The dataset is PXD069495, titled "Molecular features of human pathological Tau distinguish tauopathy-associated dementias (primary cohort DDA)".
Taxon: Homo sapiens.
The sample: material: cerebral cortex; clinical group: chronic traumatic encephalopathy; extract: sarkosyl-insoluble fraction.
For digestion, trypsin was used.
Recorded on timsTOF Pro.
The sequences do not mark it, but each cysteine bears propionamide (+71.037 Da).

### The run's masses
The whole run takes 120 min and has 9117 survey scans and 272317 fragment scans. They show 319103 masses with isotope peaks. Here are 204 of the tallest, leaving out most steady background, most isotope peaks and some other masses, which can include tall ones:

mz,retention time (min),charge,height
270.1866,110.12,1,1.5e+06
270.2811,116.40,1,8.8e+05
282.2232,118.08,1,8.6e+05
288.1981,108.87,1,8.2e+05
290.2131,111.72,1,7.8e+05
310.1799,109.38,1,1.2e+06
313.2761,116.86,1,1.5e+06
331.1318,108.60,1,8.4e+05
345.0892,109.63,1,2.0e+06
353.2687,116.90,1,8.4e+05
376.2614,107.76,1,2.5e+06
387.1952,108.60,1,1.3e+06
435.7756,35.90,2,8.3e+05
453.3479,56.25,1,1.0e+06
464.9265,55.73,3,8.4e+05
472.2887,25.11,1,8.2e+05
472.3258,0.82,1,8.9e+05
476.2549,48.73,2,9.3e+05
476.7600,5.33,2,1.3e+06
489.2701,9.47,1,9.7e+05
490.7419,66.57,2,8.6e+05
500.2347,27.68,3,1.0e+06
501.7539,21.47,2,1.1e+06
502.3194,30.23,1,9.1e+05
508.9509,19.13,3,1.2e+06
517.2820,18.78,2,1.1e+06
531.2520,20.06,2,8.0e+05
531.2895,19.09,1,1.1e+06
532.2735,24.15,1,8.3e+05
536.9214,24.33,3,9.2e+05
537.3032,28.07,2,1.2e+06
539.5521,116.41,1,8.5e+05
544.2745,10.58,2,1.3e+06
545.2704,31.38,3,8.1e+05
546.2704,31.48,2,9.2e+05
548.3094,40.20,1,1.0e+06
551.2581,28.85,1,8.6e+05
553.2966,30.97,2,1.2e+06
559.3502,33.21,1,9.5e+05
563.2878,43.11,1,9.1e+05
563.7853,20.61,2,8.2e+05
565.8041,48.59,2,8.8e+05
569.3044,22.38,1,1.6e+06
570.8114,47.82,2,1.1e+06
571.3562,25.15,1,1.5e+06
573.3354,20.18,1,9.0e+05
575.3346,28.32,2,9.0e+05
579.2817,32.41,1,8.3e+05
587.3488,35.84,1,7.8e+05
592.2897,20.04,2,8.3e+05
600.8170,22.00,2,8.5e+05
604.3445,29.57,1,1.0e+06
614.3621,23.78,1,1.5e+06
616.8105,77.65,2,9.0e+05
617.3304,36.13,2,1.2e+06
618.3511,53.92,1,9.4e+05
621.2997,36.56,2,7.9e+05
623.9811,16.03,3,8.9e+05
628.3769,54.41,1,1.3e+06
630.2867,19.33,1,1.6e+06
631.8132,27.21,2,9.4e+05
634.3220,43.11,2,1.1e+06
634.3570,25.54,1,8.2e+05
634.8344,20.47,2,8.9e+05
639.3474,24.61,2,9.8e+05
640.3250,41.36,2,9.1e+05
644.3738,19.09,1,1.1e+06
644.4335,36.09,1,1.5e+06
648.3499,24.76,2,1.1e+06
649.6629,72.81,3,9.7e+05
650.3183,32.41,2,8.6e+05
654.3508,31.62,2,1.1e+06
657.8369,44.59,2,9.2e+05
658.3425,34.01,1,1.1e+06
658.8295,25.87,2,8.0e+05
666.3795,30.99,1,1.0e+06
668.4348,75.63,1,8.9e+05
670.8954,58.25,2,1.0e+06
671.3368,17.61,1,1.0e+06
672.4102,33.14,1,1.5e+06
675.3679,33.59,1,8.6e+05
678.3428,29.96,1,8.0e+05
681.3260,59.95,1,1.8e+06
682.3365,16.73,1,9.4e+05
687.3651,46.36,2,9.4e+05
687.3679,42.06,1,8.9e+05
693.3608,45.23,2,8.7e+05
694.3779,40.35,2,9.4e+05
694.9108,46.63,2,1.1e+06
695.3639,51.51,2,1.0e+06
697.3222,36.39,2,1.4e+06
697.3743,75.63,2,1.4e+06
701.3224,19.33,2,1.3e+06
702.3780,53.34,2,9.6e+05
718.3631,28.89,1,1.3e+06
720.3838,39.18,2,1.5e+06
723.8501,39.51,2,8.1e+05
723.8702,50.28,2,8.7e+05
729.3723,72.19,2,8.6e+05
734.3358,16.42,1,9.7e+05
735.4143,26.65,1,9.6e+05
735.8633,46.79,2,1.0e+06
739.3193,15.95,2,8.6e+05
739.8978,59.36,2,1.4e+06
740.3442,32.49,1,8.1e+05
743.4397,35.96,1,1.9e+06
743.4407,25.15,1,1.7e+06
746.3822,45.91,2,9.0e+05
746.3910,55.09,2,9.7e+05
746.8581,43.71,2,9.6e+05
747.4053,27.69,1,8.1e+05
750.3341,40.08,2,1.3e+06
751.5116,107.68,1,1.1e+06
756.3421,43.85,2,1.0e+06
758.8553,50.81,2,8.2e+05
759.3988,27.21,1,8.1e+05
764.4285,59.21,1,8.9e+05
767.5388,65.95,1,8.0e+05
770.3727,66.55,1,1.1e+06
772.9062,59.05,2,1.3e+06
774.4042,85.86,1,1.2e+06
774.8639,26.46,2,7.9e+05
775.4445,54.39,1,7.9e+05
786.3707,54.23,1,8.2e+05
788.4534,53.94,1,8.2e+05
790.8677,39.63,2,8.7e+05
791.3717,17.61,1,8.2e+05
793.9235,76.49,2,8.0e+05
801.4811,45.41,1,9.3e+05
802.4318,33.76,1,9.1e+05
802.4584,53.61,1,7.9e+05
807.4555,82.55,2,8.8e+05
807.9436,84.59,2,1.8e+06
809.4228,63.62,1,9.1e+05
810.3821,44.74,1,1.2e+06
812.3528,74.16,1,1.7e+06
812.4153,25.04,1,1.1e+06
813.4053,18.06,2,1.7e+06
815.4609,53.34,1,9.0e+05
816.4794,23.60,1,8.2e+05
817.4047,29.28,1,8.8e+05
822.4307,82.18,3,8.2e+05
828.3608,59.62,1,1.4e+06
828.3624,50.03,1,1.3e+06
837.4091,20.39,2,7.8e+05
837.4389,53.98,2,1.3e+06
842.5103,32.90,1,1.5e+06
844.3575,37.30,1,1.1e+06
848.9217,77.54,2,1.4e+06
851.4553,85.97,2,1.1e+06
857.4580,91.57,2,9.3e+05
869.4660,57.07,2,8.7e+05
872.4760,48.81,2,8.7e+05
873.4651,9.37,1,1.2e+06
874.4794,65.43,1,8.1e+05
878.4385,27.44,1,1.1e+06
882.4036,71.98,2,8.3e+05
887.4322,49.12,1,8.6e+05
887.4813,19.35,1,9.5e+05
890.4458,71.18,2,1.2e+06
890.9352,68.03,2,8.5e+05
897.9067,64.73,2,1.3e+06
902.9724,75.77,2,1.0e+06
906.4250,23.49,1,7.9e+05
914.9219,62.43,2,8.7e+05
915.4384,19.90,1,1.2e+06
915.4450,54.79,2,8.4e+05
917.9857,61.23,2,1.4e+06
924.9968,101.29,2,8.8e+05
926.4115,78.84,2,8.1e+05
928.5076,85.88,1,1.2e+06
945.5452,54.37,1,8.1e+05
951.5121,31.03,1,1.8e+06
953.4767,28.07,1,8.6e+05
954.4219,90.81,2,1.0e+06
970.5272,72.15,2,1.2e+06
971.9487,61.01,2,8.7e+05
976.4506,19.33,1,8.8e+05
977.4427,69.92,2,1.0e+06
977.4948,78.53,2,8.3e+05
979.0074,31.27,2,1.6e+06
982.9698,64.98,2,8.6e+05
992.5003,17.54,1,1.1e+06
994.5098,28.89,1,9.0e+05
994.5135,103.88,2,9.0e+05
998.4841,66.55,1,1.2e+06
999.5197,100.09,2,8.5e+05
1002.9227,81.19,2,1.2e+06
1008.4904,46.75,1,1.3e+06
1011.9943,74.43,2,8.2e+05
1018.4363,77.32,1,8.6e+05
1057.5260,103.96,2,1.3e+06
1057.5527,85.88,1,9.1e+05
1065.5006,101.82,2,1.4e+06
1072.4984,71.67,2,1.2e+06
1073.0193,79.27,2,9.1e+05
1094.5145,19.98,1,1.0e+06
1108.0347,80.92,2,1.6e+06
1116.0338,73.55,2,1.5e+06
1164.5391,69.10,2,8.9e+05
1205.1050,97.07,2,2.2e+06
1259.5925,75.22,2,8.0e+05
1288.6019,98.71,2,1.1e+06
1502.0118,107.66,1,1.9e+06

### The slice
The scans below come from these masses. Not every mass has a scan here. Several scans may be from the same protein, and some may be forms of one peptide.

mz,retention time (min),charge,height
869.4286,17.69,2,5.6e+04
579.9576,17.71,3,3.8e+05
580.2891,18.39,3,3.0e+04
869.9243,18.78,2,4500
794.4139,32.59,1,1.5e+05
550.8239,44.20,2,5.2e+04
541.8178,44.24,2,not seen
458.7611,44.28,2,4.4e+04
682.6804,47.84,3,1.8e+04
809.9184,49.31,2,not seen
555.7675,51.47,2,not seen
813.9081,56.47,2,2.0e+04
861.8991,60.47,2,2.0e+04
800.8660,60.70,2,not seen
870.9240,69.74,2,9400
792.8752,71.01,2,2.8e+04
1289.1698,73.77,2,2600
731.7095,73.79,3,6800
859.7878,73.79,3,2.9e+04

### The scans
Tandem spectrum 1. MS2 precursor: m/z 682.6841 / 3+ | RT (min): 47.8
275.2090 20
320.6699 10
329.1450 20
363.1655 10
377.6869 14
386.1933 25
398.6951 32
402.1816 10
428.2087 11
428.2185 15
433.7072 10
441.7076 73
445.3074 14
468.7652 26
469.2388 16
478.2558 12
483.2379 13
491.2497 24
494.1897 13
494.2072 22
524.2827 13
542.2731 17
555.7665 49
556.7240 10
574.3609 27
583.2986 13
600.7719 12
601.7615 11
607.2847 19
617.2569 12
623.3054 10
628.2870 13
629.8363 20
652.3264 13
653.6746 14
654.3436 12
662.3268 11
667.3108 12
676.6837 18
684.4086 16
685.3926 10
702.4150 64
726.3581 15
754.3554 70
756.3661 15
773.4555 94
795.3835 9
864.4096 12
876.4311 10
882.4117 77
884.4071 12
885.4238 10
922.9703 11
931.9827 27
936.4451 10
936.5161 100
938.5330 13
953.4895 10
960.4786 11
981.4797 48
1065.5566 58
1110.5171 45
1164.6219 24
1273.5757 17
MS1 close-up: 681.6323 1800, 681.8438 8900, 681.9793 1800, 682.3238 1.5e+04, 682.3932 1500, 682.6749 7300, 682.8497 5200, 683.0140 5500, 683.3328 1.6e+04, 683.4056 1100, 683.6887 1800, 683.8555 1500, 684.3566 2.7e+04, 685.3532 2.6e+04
Peak labels: 275.2090 = y2 +KK, 445.3074 = y4 +AV, 574.3609 = y5 +E, 702.4150 = y6 +Q, 773.4555 = y7 +A, 936.5161 = y8 +Y, 468.7652 = y8²⁺, 1065.5566 = y9 +E, 1164.6219 = y10 +V, 653.6746 = y17³⁺, 494.2072 = b5, 607.2847 = b6 +L, 754.3554 = b7 +F, 377.6869 = b7²⁺, 882.4117 = b8 +Q, 441.7076 = b8²⁺, 981.4797 = b9 +V, 491.2497 = b9²⁺, 1110.5171 = b10 +E, 555.7665 = b10²⁺, 1273.5757 = b11 +Y, 684.4086 = y6-H2O, 685.3926 = y6-NH3, 524.2827 = y9-H2O²⁺, 922.9703 = y16-NH3²⁺, 864.4096 = b8-H2O, 628.2870 = b11-H2O²⁺, 726.3581 = a7, 953.4895 = a9, 676.6837 = prec-H2O³⁺, 329.1450 = int. AQE, 363.1655 = int. YAQ
Plausible peptides: {"SPDGHLFQVEYAQEAVKK": "99%"}
From: Proteasome subunit alpha type-7 (PSMA7, O14818) (or a close relative)

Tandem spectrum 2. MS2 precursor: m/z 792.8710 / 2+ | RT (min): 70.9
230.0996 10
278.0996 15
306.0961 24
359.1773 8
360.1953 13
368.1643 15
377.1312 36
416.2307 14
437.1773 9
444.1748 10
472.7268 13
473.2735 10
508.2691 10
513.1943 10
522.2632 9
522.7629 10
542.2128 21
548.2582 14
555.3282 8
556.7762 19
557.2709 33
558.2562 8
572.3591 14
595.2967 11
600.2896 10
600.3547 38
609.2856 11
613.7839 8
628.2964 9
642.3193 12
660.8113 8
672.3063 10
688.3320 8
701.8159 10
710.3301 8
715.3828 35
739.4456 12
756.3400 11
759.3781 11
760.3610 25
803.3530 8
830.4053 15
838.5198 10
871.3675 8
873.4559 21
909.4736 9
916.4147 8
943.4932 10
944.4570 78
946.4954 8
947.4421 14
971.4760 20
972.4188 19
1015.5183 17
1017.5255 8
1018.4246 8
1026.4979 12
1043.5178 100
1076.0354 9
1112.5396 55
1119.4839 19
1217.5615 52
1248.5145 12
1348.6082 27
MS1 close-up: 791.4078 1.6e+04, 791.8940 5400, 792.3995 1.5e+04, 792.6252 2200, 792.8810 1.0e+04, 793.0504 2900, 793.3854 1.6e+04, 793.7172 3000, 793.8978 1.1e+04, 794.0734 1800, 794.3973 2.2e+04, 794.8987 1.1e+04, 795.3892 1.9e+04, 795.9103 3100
Peak labels: 368.1643 = y3 +MAF, 542.2128 = y4 +C, 416.2307 = b3 +KIC, 600.3547 = b5 +AL, 715.3828 = b6 +D, 830.4053 = b7 +D, 944.4570 = b8 +N, 472.7268 = b8²⁺, 1043.5178 = b9 +V, 522.2632 = b9²⁺, 1217.5615 = b10 +C, 609.2856 = b10²⁺, 1348.6082 = b11 +M, 710.3301 = b12²⁺ +A, 1026.4979 = b9-NH3, 600.2896 = b10-H2O²⁺, 701.8159 = b12-NH3²⁺, 572.3591 = a5, 1015.5183 = a9, 278.0996 = int. CM-CO, 306.0961 = int. CM, 359.1773 = int. ICA, 377.1312 = int. CMA, 444.1748 = int. DDNV, 522.7629 = b9²⁺+i
Plausible peptides: {"KICALDDNVCMAF": "99%"}
From: Proteasome subunit alpha type-7 (PSMA7, O14818)

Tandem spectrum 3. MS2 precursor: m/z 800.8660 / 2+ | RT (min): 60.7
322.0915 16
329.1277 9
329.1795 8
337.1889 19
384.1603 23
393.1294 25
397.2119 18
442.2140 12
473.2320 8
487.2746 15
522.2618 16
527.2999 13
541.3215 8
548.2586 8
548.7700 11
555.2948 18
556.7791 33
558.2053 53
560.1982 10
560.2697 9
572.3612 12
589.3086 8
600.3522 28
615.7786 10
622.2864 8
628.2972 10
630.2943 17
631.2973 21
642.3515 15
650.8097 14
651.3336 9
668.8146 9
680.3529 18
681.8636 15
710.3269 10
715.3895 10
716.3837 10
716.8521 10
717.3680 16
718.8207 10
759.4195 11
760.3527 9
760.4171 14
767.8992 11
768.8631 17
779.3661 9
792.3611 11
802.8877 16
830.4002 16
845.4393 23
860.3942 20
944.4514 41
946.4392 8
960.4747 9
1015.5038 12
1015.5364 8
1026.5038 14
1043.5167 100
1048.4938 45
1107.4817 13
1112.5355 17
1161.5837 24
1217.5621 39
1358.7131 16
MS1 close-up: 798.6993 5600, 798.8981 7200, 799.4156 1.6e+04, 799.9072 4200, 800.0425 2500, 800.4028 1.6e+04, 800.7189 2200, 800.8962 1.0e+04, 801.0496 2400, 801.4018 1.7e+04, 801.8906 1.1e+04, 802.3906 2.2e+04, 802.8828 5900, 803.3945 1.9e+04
Compared with scan 2, this peptide measures about 15.99 Da heavier. Recurring here: that scan's b5, b7, b8, b9, b9²⁺ and b10. Moved by the same mass: that scan's y3 to 384.1603, y4 to 558.2053.
Peak labels: 384.1603 = y3 +M(ox)AF, 558.2053 = y4 +C, 487.2746 = b4, 600.3522 = b5 +L, 830.4002 = b7 +DD, 944.4514 = b8 +N, 1043.5167 = b9 +V, 522.2618 = b9²⁺, 1217.5621 = b10 +C, 572.3612 = a5, 768.8631 = prec-CH4SO²⁺
Plausible peptides: {"KICALDDNVCM(ox)AF": "99%"}
From: Proteasome subunit alpha type-7 (PSMA7, O14818)

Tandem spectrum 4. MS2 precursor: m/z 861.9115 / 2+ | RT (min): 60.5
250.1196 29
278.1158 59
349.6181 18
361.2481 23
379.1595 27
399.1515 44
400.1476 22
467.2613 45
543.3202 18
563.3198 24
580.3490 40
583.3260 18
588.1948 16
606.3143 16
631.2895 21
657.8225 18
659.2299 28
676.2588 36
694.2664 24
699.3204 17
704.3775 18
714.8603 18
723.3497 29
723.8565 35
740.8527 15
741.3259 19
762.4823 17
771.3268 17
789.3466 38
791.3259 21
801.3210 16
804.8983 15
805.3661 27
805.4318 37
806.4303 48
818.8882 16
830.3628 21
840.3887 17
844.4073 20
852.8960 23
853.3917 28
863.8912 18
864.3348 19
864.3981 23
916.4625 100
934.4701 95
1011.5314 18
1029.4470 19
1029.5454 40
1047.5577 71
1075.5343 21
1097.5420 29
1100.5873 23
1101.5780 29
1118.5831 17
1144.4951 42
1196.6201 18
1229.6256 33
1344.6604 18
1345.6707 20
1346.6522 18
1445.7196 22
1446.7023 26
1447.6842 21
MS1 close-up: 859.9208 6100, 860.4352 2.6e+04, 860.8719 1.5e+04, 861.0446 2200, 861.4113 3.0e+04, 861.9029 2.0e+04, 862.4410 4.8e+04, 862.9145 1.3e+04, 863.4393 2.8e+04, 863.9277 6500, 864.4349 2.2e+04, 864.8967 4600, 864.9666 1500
Peak labels: 361.2481 = y3 +TIK, 704.3775 = y6 +DDL, 805.4318 = y7 +T, 934.4701 = y8 +E, 1047.5577 = y9 +I, 1118.5831 = y10 +A, 1229.6256 = y11 +E(-h2o), 1344.6604 = y12 +D, 1445.7196 = y13 +T, 723.3497 = y13²⁺, 804.8983 = y14²⁺ +Y, 278.1158 = b2 +NY, 379.1595 = b3 +T, 676.2588 = b6 +DE(-h2o)A, 789.3466 = b7 +I, 916.4625 = y8-H2O, 1029.5454 = y9-H2O, 1100.5873 = y10-H2O, 1101.5780 = y10-NH3, 606.3143 = y11-H2O²⁺, 588.1948 = b5-NH3, 659.2299 = b6-NH3, 771.3268 = b7-H2O, 250.1196 = a2, 852.8960 = prec-H2O²⁺, 853.3917 = prec-NH3²⁺, 399.1515 = int. TDE(-h2o)A, 723.8565 = y13²⁺+i, 1345.6707 = y12+i
Plausible peptides: {"NYTDE(-h2o)AIETDDLTIK": "70%", "NYTD(-h2o)EAIETDDLTIK": "20%"}
The peaks do not settle the modification site.
From: Proteasome subunit alpha type-7 (PSMA7, O14818)

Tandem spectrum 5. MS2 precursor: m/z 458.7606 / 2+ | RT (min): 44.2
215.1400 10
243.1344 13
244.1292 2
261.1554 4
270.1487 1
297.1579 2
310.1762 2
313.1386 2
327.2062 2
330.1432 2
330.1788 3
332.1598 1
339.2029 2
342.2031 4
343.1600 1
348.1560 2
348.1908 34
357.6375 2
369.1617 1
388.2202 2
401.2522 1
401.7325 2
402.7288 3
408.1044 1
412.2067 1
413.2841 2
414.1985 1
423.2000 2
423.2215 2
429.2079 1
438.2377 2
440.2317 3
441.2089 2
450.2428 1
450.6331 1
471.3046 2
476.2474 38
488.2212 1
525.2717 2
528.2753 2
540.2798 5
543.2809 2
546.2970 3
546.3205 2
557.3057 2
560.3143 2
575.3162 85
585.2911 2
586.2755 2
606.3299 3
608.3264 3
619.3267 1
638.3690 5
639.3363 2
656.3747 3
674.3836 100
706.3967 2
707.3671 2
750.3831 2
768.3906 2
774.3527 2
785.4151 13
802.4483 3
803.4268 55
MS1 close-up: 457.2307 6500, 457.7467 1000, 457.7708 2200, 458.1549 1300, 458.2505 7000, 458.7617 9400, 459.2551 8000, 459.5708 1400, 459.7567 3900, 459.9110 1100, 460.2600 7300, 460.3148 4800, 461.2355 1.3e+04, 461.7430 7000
Peak labels: 261.1554 = y3 +GGK, 348.1908 = y4 +S, 476.2474 = y5 +Q, 575.3162 = y6 +V, 674.3836 = y7 +V, 803.4268 = y8 +E, 243.1344 = b2 +LE, 342.2031 = b3 +V, 244.1292 = y3-NH3, 330.1788 = y4-H2O, 557.3057 = y6-H2O, 656.3747 = y7-H2O, 785.4151 = y8-H2O, 639.3363 = b6-NH3, 215.1400 = a2, 450.2428 = prec-NH3²⁺, 327.2062 = int. VVQ, 330.1432 = int. QSGG
Plausible peptides: {"LEVVQSGGK": "99%"}
From: Proteasome subunit alpha type-7 (PSMA7, O14818) (or a close relative)

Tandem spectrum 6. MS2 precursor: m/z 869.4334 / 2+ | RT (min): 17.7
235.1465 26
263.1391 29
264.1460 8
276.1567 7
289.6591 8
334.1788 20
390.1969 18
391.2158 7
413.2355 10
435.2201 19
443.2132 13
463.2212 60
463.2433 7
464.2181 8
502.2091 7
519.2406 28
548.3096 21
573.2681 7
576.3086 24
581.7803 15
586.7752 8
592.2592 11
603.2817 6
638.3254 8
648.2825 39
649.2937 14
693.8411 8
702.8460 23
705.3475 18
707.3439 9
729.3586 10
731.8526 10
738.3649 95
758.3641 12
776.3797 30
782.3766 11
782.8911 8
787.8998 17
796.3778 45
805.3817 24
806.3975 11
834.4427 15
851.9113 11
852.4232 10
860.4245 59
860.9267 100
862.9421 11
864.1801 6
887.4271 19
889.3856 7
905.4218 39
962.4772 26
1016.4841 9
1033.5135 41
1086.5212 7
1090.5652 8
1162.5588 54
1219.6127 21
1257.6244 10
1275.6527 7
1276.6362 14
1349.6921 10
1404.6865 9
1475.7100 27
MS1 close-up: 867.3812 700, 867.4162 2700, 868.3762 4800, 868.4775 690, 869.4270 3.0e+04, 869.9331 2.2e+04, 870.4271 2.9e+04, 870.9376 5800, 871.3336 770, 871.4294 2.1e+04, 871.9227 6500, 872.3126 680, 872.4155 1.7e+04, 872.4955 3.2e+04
Peak labels: 276.1567 = y2 +EK, 390.1969 = y3 +N, 519.2406 = y4 +E, 648.2825 = y5 +E, 776.3797 = y6 +K, 905.4218 = y7 +E, 1033.5135 = y8 +K, 1162.5588 = y9 +E, 581.7803 = y9²⁺, 1275.6527 = y10 +I, 638.3254 = y10²⁺, 1404.6865 = y11 +E, 702.8460 = y11²⁺, 1475.7100 = y12 +A, 738.3649 = y12²⁺, 787.8998 = y13²⁺ +V, 263.1391 = b2 +YV, 334.1788 = b3 +A, 463.2212 = b4 +E, 576.3086 = b5 +I, 705.3475 = b6 +E, 962.4772 = b8 +KE, 1090.5652 = b9 +K, 1219.6127 = b10 +E, 731.8526 = b12²⁺ +EN, 796.3778 = b13²⁺ +E, 502.2091 = y4-NH3, 758.3641 = y6-H2O, 1016.4841 = y8-NH3, 573.2681 = y9-NH3²⁺, 1257.6244 = y10-H2O, 693.8411 = y11-H2O²⁺, 729.3586 = y12-H2O²⁺, 235.1465 = a2, 548.3096 = a5, 860.4245 = prec-H2O²⁺, 860.9267 = prec-NH3²⁺, 443.2132 = int. AEIE
Plausible peptides: {"YVAEIEKEKEENEK": "99%"}
From: Proteasome subunit alpha type-7 (PSMA7, O14818)

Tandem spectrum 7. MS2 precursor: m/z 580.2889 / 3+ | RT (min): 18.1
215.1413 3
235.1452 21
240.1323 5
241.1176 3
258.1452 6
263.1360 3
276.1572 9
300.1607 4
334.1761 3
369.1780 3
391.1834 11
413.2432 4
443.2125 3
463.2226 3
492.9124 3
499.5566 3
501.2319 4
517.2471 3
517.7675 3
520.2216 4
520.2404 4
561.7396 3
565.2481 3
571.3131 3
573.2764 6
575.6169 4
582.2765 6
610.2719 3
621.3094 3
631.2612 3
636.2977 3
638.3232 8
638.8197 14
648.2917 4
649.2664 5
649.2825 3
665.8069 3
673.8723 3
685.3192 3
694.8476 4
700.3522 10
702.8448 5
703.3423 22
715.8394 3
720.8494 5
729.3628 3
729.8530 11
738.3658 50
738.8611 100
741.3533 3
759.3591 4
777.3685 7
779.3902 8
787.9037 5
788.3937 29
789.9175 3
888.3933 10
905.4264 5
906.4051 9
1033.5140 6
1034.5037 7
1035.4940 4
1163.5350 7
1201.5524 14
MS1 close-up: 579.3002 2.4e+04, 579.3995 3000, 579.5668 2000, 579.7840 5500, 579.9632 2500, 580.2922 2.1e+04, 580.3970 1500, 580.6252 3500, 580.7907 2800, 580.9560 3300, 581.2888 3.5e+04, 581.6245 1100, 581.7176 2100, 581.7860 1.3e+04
Relative to scan 6, the neutral mass is about 0.99 Da heavier. Recurring here: scan 6's b2, b3, b4 and y2. Moved by the same mass: scan 6's y3 to 391.1834, y4 to 520.2216, y5 to 649.2664, y6 to 777.3685, y7 to 906.4051.
Peak labels: 276.1572 = y2 +EK, 391.1834 = y3 +N(deam), 520.2216 = y4 +E, 649.2664 = y5 +E, 777.3685 = y6 +K, 906.4051 = y7 +E, 1034.5037 = y8 +K, 1163.5350 = y9 +E, 582.2765 = y9²⁺, 638.8197 = y10²⁺ +I, 703.3423 = y11²⁺ +E, 738.8611 = y12²⁺ +A, 492.9124 = y12³⁺, 788.3937 = y13²⁺ +V, 263.1360 = b2 +YV, 334.1761 = b3 +A, 463.2226 = b4 +E, 258.1452 = y2-H2O, 631.2612 = y5-H2O, 759.3591 = y6-H2O, 888.3933 = y7-H2O, 573.2764 = y9-H2O²⁺, 729.8530 = y12-H2O²⁺, 779.3902 = y13-H2O²⁺, 235.1452 = a2, 413.2432 = int. VAEI, 443.2125 = int. AEIE
Plausible peptides: {"YVAEIEKEKEEN(deam)EK": "99%"}
From: Proteasome subunit alpha type-7 (PSMA7, O14818)

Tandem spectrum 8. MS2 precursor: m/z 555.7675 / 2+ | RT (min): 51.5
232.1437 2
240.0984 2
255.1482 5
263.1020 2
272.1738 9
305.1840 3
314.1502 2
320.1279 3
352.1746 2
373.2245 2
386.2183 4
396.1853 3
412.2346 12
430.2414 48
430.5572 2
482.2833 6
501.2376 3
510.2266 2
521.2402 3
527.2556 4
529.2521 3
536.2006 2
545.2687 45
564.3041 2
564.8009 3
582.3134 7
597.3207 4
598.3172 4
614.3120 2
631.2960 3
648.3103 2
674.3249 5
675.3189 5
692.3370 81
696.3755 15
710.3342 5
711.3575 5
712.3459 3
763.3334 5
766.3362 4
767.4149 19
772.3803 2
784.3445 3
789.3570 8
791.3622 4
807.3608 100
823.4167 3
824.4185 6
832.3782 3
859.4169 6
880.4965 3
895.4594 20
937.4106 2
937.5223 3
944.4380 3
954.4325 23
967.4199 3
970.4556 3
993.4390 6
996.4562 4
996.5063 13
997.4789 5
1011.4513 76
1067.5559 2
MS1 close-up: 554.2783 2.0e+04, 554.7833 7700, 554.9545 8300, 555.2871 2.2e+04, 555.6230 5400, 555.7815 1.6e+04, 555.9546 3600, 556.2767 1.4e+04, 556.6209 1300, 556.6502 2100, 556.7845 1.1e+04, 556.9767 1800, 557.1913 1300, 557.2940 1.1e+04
Peak labels: 272.1738 = y2 +PR, 373.2245 = y3 +T, 430.2414 = y4 +G, 545.2687 = y5 +D, 692.3370 = y6 +F, 807.3608 = y7 +D, 954.4325 = y8 +F, 1011.4513 = y9 +G, 255.1482 = y2-NH3, 412.2346 = y4-H2O, 527.2556 = y5-H2O, 674.3249 = y6-H2O, 675.3189 = y6-NH3, 789.3570 = y7-H2O, 937.4106 = y8-NH3, 993.4390 = y9-H2O, 263.1020 = int. FD
Plausible peptides: {"VGFDFDGTPR": "99%"}
From: Proteasome subunit alpha type-7 (PSMA7, O14818)

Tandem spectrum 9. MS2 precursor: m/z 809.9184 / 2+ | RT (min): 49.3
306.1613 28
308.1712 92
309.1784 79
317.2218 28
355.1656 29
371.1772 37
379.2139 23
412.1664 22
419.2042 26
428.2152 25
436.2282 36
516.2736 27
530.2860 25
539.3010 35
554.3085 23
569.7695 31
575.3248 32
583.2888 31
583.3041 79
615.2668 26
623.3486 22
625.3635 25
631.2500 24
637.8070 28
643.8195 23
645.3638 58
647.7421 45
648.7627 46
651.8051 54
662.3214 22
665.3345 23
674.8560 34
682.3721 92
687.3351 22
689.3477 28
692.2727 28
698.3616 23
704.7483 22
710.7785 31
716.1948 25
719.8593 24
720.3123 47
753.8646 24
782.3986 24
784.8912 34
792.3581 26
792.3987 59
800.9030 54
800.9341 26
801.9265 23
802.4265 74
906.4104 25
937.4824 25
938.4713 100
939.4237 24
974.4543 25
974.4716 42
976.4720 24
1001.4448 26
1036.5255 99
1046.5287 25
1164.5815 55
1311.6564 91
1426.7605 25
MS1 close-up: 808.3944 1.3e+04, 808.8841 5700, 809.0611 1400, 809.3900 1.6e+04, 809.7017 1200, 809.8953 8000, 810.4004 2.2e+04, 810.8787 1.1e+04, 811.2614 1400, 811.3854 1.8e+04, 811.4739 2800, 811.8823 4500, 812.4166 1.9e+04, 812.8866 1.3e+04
Peak labels: 317.2218 = y3 +AVK, 645.3638 = y6 +AQE, 1036.5255 = y9 +VEY, 1164.5815 = y10 +Q, 1311.6564 = y11 +F, 308.1712 = b3 +GHL, 583.3041 = b5 +FQ, 682.3721 = b6 +V, 974.4716 = b8 +EY, 651.8051 = b11²⁺ +AQE, 687.3351 = b12²⁺ +A, 665.3345 = b6-NH3, 800.9030 = prec-H2O²⁺, 428.2152 = int. QEAV
Plausible peptides: {"GHLFQVEYAQEAVK": "99%"}
From: Proteasome subunit alpha type-7 (PSMA7, O14818) (or a close relative)

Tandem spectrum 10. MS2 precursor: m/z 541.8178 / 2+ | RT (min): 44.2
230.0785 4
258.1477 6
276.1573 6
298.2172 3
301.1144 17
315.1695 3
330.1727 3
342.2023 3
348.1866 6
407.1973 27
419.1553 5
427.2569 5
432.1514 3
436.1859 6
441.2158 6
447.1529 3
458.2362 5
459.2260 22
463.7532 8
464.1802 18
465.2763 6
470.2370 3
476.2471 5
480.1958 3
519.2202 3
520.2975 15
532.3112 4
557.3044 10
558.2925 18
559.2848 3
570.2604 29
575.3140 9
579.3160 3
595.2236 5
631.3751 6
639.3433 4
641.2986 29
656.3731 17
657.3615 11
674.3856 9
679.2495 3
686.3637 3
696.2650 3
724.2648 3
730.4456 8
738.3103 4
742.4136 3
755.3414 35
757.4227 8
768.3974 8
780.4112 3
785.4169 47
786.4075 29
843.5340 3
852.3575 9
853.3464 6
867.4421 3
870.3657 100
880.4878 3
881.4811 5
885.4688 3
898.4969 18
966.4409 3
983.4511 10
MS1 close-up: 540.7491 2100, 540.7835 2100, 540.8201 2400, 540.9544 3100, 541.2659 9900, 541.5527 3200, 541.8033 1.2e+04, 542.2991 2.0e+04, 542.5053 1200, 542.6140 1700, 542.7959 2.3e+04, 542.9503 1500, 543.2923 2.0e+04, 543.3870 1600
Peak labels: 348.1866 = y4, 476.2471 = y5 +Q, 575.3140 = y6 +V, 674.3856 = y7 +V, 785.4169 = y8 +E(-h2o), 898.4969 = y9 +L, 298.2172 = b3 +ALL, 330.1727 = y4-H2O, 458.2362 = y5-H2O, 459.2260 = y5-NH3, 557.3044 = y6-H2O, 558.2925 = y6-NH3, 656.3731 = y7-H2O, 657.3615 = y7-NH3, 768.3974 = y8-NH3, 880.4878 = y9-H2O, 881.4811 = y9-NH3, 315.1695 = int. VQS
Plausible peptides: {"ALLE(-h2o)VVQSGGK": "35%", "none of these": "65%"}
From: Proteasome subunit alpha type-7 (PSMA7, O14818) (or a close relative), if the peptide is right

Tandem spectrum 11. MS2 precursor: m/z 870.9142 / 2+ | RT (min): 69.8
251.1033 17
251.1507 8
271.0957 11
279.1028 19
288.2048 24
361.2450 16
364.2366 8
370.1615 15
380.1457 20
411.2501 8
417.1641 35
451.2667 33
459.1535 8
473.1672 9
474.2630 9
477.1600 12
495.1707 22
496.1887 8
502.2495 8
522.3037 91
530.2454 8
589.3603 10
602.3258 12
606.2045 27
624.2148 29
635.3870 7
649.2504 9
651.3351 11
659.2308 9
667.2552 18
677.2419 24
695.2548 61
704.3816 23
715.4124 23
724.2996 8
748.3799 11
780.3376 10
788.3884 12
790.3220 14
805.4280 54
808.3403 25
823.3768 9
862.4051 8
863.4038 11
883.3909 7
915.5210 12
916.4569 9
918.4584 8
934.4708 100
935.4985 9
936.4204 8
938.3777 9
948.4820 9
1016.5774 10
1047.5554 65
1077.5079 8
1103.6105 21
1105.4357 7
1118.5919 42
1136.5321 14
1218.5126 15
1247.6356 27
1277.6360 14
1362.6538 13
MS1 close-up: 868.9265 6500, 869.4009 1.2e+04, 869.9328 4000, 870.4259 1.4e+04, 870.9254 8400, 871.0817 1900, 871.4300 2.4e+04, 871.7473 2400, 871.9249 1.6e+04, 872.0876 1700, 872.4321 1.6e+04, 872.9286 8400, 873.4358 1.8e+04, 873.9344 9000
Peak labels: 361.2450 = y3 +TIK, 589.3603 = y5 +DL, 704.3816 = y6 +D, 805.4280 = y7 +T, 934.4708 = y8 +E, 1047.5554 = y9 +I, 1118.5919 = y10 +A, 1247.6356 = y11 +E, 1362.6538 = y12 +D, 916.4569 = y8-H2O, 477.1600 = b4-NH3, 606.2045 = b5-NH3, 677.2419 = b6-NH3, 790.3220 = b7-NH3, 862.4051 = prec-NH3²⁺, 380.1457 = int. YTD, 417.1641 = int. TDEA
Plausible peptides: {"NYTDEAIETDDLTIK": "99%"}
From: Proteasome subunit alpha type-7 (PSMA7, O14818)
Another precursor seems to contribute: FTAGDFSTTVIQNVNK (2+, m/z 871.45): 474.2630 = y4, 602.3258 = y5, 715.4124 = y6, 915.5210 = y8, 1016.5774 = y9, 1103.6105 = y10

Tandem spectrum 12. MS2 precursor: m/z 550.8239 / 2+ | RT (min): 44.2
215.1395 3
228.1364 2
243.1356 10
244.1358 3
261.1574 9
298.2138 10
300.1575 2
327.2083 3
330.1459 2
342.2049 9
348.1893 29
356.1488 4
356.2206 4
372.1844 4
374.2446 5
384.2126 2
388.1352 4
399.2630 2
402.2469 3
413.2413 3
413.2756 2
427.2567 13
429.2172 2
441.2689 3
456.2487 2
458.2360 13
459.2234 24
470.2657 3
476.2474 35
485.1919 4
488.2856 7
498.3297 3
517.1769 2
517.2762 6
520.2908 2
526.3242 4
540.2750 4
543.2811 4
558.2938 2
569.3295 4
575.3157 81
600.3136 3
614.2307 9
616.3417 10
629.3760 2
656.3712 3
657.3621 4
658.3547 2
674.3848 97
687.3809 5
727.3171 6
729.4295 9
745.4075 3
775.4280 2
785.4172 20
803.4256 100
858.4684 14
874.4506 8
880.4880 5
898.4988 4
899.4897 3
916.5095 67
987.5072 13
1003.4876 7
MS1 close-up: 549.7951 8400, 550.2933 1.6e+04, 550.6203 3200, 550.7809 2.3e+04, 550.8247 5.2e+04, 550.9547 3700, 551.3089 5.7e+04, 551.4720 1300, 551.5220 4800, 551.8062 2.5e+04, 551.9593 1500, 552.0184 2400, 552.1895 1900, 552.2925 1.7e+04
Against scan 5, this peptide measures about 184.13 Da heavier. The peaks in common include scan 5's y3, y4, y5, y6, y7 and y8. Moved by the same mass: scan 5's b2 to 427.2567 (b4 here), b3 to 526.3242 (b5 here).
Peak labels: 261.1574 = y3 +GGK, 348.1893 = y4 +S, 476.2474 = y5 +Q, 575.3157 = y6 +V, 674.3848 = y7 +V, 803.4256 = y8 +E, 916.5095 = y9 +L, 298.2138 = b3 +ALL, 427.2567 = b4 +E, 526.3242 = b5 +V, 458.2360 = y5-H2O, 459.2234 = y5-NH3, 558.2938 = y6-NH3, 656.3712 = y7-H2O, 657.3621 = y7-NH3, 785.4172 = y8-H2O, 898.4988 = y9-H2O, 899.4897 = y9-NH3, 880.4880 = b9-NH3, 399.2630 = a4, 498.3297 = a5, 228.1364 = int. VQ, 342.2049 = int. LEV, 356.2206 = int. LLE, 441.2689 = int. LEVV, 456.2487 = int. EVVQ
Plausible peptides: {"ALLEVVQSGGK": "99%"}
From: Proteasome subunit alpha type-7 (PSMA7, O14818) (or a close relative)
Another precursor seems to contribute: IEELQEALR (2+, m/z 550.81): 243.1356 = b2, 488.2856 = y4, 616.3417 = y5, 729.4295 = y6, 858.4684 = y7, 987.5072 = y8

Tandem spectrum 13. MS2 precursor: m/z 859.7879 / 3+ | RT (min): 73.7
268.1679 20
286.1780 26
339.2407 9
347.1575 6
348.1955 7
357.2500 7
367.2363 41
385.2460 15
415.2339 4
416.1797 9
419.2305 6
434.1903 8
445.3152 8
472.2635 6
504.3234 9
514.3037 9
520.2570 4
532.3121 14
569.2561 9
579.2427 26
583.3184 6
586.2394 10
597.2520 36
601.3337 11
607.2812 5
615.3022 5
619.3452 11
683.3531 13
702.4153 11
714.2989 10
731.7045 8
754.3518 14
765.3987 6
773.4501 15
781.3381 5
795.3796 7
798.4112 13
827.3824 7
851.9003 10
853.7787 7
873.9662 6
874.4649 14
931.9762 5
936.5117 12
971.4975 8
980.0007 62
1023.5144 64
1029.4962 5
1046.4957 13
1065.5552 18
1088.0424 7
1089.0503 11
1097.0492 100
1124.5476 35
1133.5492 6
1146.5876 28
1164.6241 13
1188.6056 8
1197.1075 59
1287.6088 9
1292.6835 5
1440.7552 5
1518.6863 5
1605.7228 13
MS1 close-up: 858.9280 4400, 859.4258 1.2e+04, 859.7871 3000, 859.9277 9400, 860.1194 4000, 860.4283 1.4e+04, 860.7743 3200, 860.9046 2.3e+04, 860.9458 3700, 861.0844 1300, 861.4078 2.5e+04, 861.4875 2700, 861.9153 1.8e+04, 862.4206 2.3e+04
Against scan 1, the neutral mass is about 531.31 Da heavier. Recurring here: that scan's y4, y6, y7, y8, y9 and y10.
Peak labels: 445.3152 = y4, 702.4153 = y6 +QE, 773.4501 = y7 +A, 936.5117 = y8 +Y, 1065.5552 = y9 +E, 1164.6241 = y10 +V, 1292.6835 = y11 +Q, 873.9662 = y15²⁺, 980.0007 = y17²⁺ +PD, 1023.5144 = y18²⁺ +S, 1097.0492 = y19²⁺ +F, 1146.5876 = y20²⁺ +V, 1197.1075 = y21²⁺ +T, 798.4112 = y21³⁺, 286.1780 = b3 +AIT, 385.2460 = b4 +V, 532.3121 = b5 +F, 619.3452 = b6 +S, 357.2500 = y3-NH3, 971.4975 = y17-NH3²⁺, 1088.0424 = y19-H2O²⁺, 1188.6056 = y21-NH3²⁺, 268.1679 = b3-H2O, 367.2363 = b4-H2O, 514.3037 = b5-H2O, 601.3337 = b6-H2O, 853.7787 = prec-H2O³⁺
Plausible peptides: {"AITVFSPDGHLFQVEYAQEAVKK": "99%"}
From: Proteasome subunit alpha type-7 (PSMA7, O14818) (or a close relative)

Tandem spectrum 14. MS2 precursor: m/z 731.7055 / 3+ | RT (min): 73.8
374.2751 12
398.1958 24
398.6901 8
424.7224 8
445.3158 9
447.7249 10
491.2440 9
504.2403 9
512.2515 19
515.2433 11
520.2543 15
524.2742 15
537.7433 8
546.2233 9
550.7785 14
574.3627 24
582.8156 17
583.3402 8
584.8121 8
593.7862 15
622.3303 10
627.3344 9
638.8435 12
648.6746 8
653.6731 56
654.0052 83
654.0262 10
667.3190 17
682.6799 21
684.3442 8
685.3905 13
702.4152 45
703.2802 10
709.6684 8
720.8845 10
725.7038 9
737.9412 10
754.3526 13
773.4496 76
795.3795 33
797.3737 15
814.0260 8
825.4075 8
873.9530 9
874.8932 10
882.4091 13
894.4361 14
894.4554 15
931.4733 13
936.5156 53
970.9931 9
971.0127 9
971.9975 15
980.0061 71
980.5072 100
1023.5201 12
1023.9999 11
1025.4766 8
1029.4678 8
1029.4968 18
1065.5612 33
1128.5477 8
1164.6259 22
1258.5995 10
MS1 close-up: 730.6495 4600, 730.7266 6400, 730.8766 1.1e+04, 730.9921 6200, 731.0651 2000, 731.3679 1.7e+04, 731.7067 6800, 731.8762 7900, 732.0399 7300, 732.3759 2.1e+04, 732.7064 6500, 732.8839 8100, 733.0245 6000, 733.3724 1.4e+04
Relative to scan 1, this peptide measures about 147.06 Da heavier. Shared peaks include scan 1's y4, y5, y6, y7, y8, y9, y10 and y17³⁺. Moved by the same mass, divided by the ion's charge: that scan's b6 to 754.3526 (b7 here), b8 to 1029.4678 (b9 here), b8²⁺ to 515.2433 (b9²⁺ here), b9 to 1128.5477 (b10 here).
Peak labels: 374.2751 = y3 +VKK, 445.3158 = y4 +A, 574.3627 = y5 +E, 702.4152 = y6 +Q, 773.4496 = y7 +A, 936.5156 = y8 +Y, 1065.5612 = y9 +E, 1164.6259 = y10 +V, 582.8156 = y10²⁺, 873.9530 = y15²⁺, 931.4733 = y16²⁺ +D, 980.0061 = y17²⁺ +P, 653.6731 = y17³⁺, 1023.5201 = y18²⁺ +S, 682.6799 = y18³⁺, 754.3526 = b7, 1029.4678 = b9 +FQ, 515.2433 = b9²⁺, 1128.5477 = b10 +V, 874.8932 = b15²⁺, 1023.9999 = b18²⁺ +AVK, 685.3905 = y6-NH3, 524.2742 = y9-H2O²⁺, 970.9931 = y17-H2O²⁺, 725.7038 = prec-H2O³⁺, 520.2543 = int. PDGHL, 667.3190 = int. PDGHLF, 654.0052 = y17³⁺+i, 980.5072 = y17²⁺+i
Plausible peptides: {"FSPDGHLFQVEYAQEAVKK": "99%"}
From: Proteasome subunit alpha type-7 (PSMA7, O14818) (or a close relative)

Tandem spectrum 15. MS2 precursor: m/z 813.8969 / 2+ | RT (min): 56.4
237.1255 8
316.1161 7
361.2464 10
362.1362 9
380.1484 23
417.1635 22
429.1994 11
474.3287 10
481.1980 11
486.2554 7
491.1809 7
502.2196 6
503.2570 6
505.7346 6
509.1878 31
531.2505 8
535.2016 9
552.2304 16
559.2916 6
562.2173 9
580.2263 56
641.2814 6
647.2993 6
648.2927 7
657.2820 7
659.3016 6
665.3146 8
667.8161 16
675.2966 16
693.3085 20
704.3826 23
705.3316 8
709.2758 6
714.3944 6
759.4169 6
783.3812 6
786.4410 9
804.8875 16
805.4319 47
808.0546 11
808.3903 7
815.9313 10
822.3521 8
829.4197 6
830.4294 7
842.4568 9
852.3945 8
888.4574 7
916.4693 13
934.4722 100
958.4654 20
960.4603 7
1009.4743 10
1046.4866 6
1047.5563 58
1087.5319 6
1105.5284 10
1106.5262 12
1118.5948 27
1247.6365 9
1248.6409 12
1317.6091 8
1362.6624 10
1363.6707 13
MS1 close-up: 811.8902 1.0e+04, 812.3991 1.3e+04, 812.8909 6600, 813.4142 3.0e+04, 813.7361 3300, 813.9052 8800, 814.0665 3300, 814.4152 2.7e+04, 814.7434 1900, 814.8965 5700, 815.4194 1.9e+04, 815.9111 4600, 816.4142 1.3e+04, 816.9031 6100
Against scan 11, the neutral mass is about 114.03 Da lighter. Recurring here: scan 11's y3, y6, y7, y8, y9, y10, y11 and y12.
Peak labels: 361.2464 = y3 +TIK, 474.3287 = y4 +L, 704.3826 = y6 +DD, 805.4319 = y7 +T, 934.4722 = y8 +E, 1047.5563 = y9 +I, 1118.5948 = y10 +A, 1247.6365 = y11 +E, 1362.6624 = y12 +D, 380.1484 = b3 +YTD, 509.1878 = b4 +E, 580.2263 = b5 +A, 693.3085 = b6 +I, 822.3521 = b7 +E, 916.4693 = y8-H2O, 362.1362 = b3-H2O, 491.1809 = b4-H2O, 562.2173 = b5-H2O, 675.2966 = b6-H2O, 237.1255 = a2, 552.2304 = a5, 665.3146 = a6, 804.8875 = prec-H2O²⁺, 316.1161 = int. DEA, 417.1635 = int. TDEA, 429.1994 = int. DEAI, 1248.6409 = y11+i, 1363.6707 = y12+i
Plausible peptides: {"YTDEAIETDDLTIK": "99%"}
From: Proteasome subunit alpha type-7 (PSMA7, O14818)

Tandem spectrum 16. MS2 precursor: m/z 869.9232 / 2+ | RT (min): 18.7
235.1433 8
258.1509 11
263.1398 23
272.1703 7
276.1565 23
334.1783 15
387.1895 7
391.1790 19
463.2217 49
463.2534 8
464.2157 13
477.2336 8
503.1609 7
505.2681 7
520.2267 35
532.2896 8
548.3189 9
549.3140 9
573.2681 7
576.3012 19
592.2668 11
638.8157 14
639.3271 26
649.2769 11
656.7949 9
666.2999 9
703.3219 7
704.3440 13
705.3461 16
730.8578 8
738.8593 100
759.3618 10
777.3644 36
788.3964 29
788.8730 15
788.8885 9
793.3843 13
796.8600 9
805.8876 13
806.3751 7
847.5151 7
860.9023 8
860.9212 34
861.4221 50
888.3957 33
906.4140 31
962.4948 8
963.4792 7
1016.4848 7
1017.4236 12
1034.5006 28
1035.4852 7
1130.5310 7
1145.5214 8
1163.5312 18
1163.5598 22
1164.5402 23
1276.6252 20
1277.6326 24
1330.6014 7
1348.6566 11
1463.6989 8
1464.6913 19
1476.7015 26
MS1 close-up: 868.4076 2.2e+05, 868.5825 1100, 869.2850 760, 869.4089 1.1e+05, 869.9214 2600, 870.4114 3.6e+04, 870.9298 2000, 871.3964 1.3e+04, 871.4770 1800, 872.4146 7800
Same neutral mass as scan 7, at another charge. Recurring here: scan 7's y5, y6, y7, y8, y9, y10²⁺, y12²⁺ and y13²⁺.
Peak labels: 276.1565 = y2 +EK, 391.1790 = y3 +N(deam), 520.2267 = y4 +E, 649.2769 = y5 +E, 777.3644 = y6 +K, 906.4140 = y7 +E, 1034.5006 = y8 +K, 1163.5312 = y9 +E, 1276.6252 = y10 +I, 638.8157 = y10²⁺, 1476.7015 = y12 +AE, 738.8593 = y12²⁺, 788.3964 = y13²⁺ +V, 263.1398 = b2 +YV, 334.1783 = b3 +A, 463.2217 = b4 +E, 576.3012 = b5 +I, 705.3461 = b6 +E, 962.4948 = b8 +KE, 1348.6566 = b11 +KEE, 1463.6989 = b12 +N(deam), 796.8600 = b13²⁺ +E, 759.3618 = y6-H2O, 888.3957 = y7-H2O, 1016.4848 = y8-H2O, 1145.5214 = y9-H2O, 573.2681 = y9-H2O²⁺, 235.1433 = a2, 860.9212 = prec-H2O²⁺, 861.4221 = prec-NH3²⁺, 387.1895 = int. EKE, 503.1609 = int. EEN(deam)E, 1164.5402 = y9+i, 1277.6326 = y10+i
Plausible peptides: {"YVAEIEKEKEEN(deam)EK": "99%"}
From: Proteasome subunit alpha type-7 (PSMA7, O14818)

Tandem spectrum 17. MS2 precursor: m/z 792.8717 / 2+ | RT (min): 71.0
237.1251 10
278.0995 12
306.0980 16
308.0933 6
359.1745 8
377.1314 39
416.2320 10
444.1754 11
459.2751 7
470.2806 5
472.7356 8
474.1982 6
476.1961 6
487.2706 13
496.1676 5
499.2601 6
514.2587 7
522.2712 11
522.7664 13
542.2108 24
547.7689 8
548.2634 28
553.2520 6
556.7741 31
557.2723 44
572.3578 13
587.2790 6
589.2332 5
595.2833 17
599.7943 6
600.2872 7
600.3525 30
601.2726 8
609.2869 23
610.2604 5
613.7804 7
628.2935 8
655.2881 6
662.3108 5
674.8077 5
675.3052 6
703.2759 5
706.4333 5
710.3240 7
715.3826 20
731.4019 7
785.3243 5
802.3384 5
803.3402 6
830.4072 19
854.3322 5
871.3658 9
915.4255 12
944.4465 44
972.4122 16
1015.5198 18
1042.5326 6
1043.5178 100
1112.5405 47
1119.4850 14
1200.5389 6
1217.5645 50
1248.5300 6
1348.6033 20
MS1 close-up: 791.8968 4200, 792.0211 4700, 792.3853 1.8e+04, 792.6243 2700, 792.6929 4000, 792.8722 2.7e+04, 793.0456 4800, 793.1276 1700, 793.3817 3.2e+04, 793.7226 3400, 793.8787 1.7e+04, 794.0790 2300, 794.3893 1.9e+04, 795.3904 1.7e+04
Same precursor as scan 2 and at about the same time. Recurring here: scan 2's b7, b8, b9, b10, b10²⁺, b11, b12²⁺ and y4.
Peak labels: 237.1251 = y2 +AF, 542.2108 = y4 +CM, 416.2320 = b3 +KIC, 487.2706 = b4 +A, 600.3525 = b5 +L, 715.3826 = b6 +D, 830.4072 = b7 +D, 944.4465 = b8 +N, 1043.5178 = b9 +V, 1217.5645 = b10 +C, 609.2869 = b10²⁺, 1348.6033 = b11 +M, 674.8077 = b11²⁺, 710.3240 = b12²⁺ +A, 1200.5389 = b10-NH3, 600.2872 = b10-H2O²⁺, 459.2751 = a4, 572.3578 = a5, 1015.5198 = a9, 359.1745 = int. ICA, 377.1314 = int. CMA, 444.1754 = int. DDNV, 474.1982 = int. CALD, 476.1961 = int. VCMA, 675.3052 = b11²⁺+i
Plausible peptides: {"KICALDDNVCMAF": "99%"}
From: Proteasome subunit alpha type-7 (PSMA7, O14818)

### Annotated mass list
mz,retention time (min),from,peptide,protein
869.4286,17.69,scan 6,YVAEIEKEKEENEK,PSMA7
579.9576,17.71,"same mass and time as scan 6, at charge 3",YVAEIEKEKEENEK,PSMA7
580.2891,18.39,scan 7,YVAEIEKEKEEN(deam)EK,PSMA7
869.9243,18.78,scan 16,YVAEIEKEKEEN(deam)EK,PSMA7
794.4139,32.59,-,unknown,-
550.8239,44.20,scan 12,ALLEVVQSGGK,PSMA7 (or a close relative)
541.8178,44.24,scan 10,ALLE(-h2o)VVQSGGK (only a guess),"PSMA7 (or a close relative), if the peptide is right"
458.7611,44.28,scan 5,LEVVQSGGK,PSMA7 (or a close relative)
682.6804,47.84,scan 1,SPDGHLFQVEYAQEAVKK,PSMA7 (or a close relative)
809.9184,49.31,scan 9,GHLFQVEYAQEAVK,PSMA7 (or a close relative)
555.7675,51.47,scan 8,VGFDFDGTPR,PSMA7
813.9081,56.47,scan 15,YTDEAIETDDLTIK,PSMA7
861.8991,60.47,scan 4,NYTDE(-h2o)AIETDDLTIK (site uncertain),PSMA7
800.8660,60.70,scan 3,KICALDDNVCM(ox)AF,PSMA7
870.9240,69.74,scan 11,NYTDEAIETDDLTIK,PSMA7
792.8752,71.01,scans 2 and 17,KICALDDNVCMAF,PSMA7
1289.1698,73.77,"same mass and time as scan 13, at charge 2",AITVFSPDGHLFQVEYAQEAVKK,PSMA7 (or a close relative)
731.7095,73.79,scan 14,FSPDGHLFQVEYAQEAVKK,PSMA7 (or a close relative)
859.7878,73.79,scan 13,AITVFSPDGHLFQVEYAQEAVKK,PSMA7 (or a close relative)

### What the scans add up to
- Scans 1, 2, 3, 4, 5, 6, 7, 8, 9, 11, 12, 13, 14, 15, 16 and 17: 11 peptides of Proteasome subunit alpha type-7 (PSMA7, O14818). These scans cover residues 6-28, 61-73, 134-143, 175-189, 194-204 and 228-241 of its 248 residues. 6 of the peptides could also come from a close relative. Scan 10 may belong here too.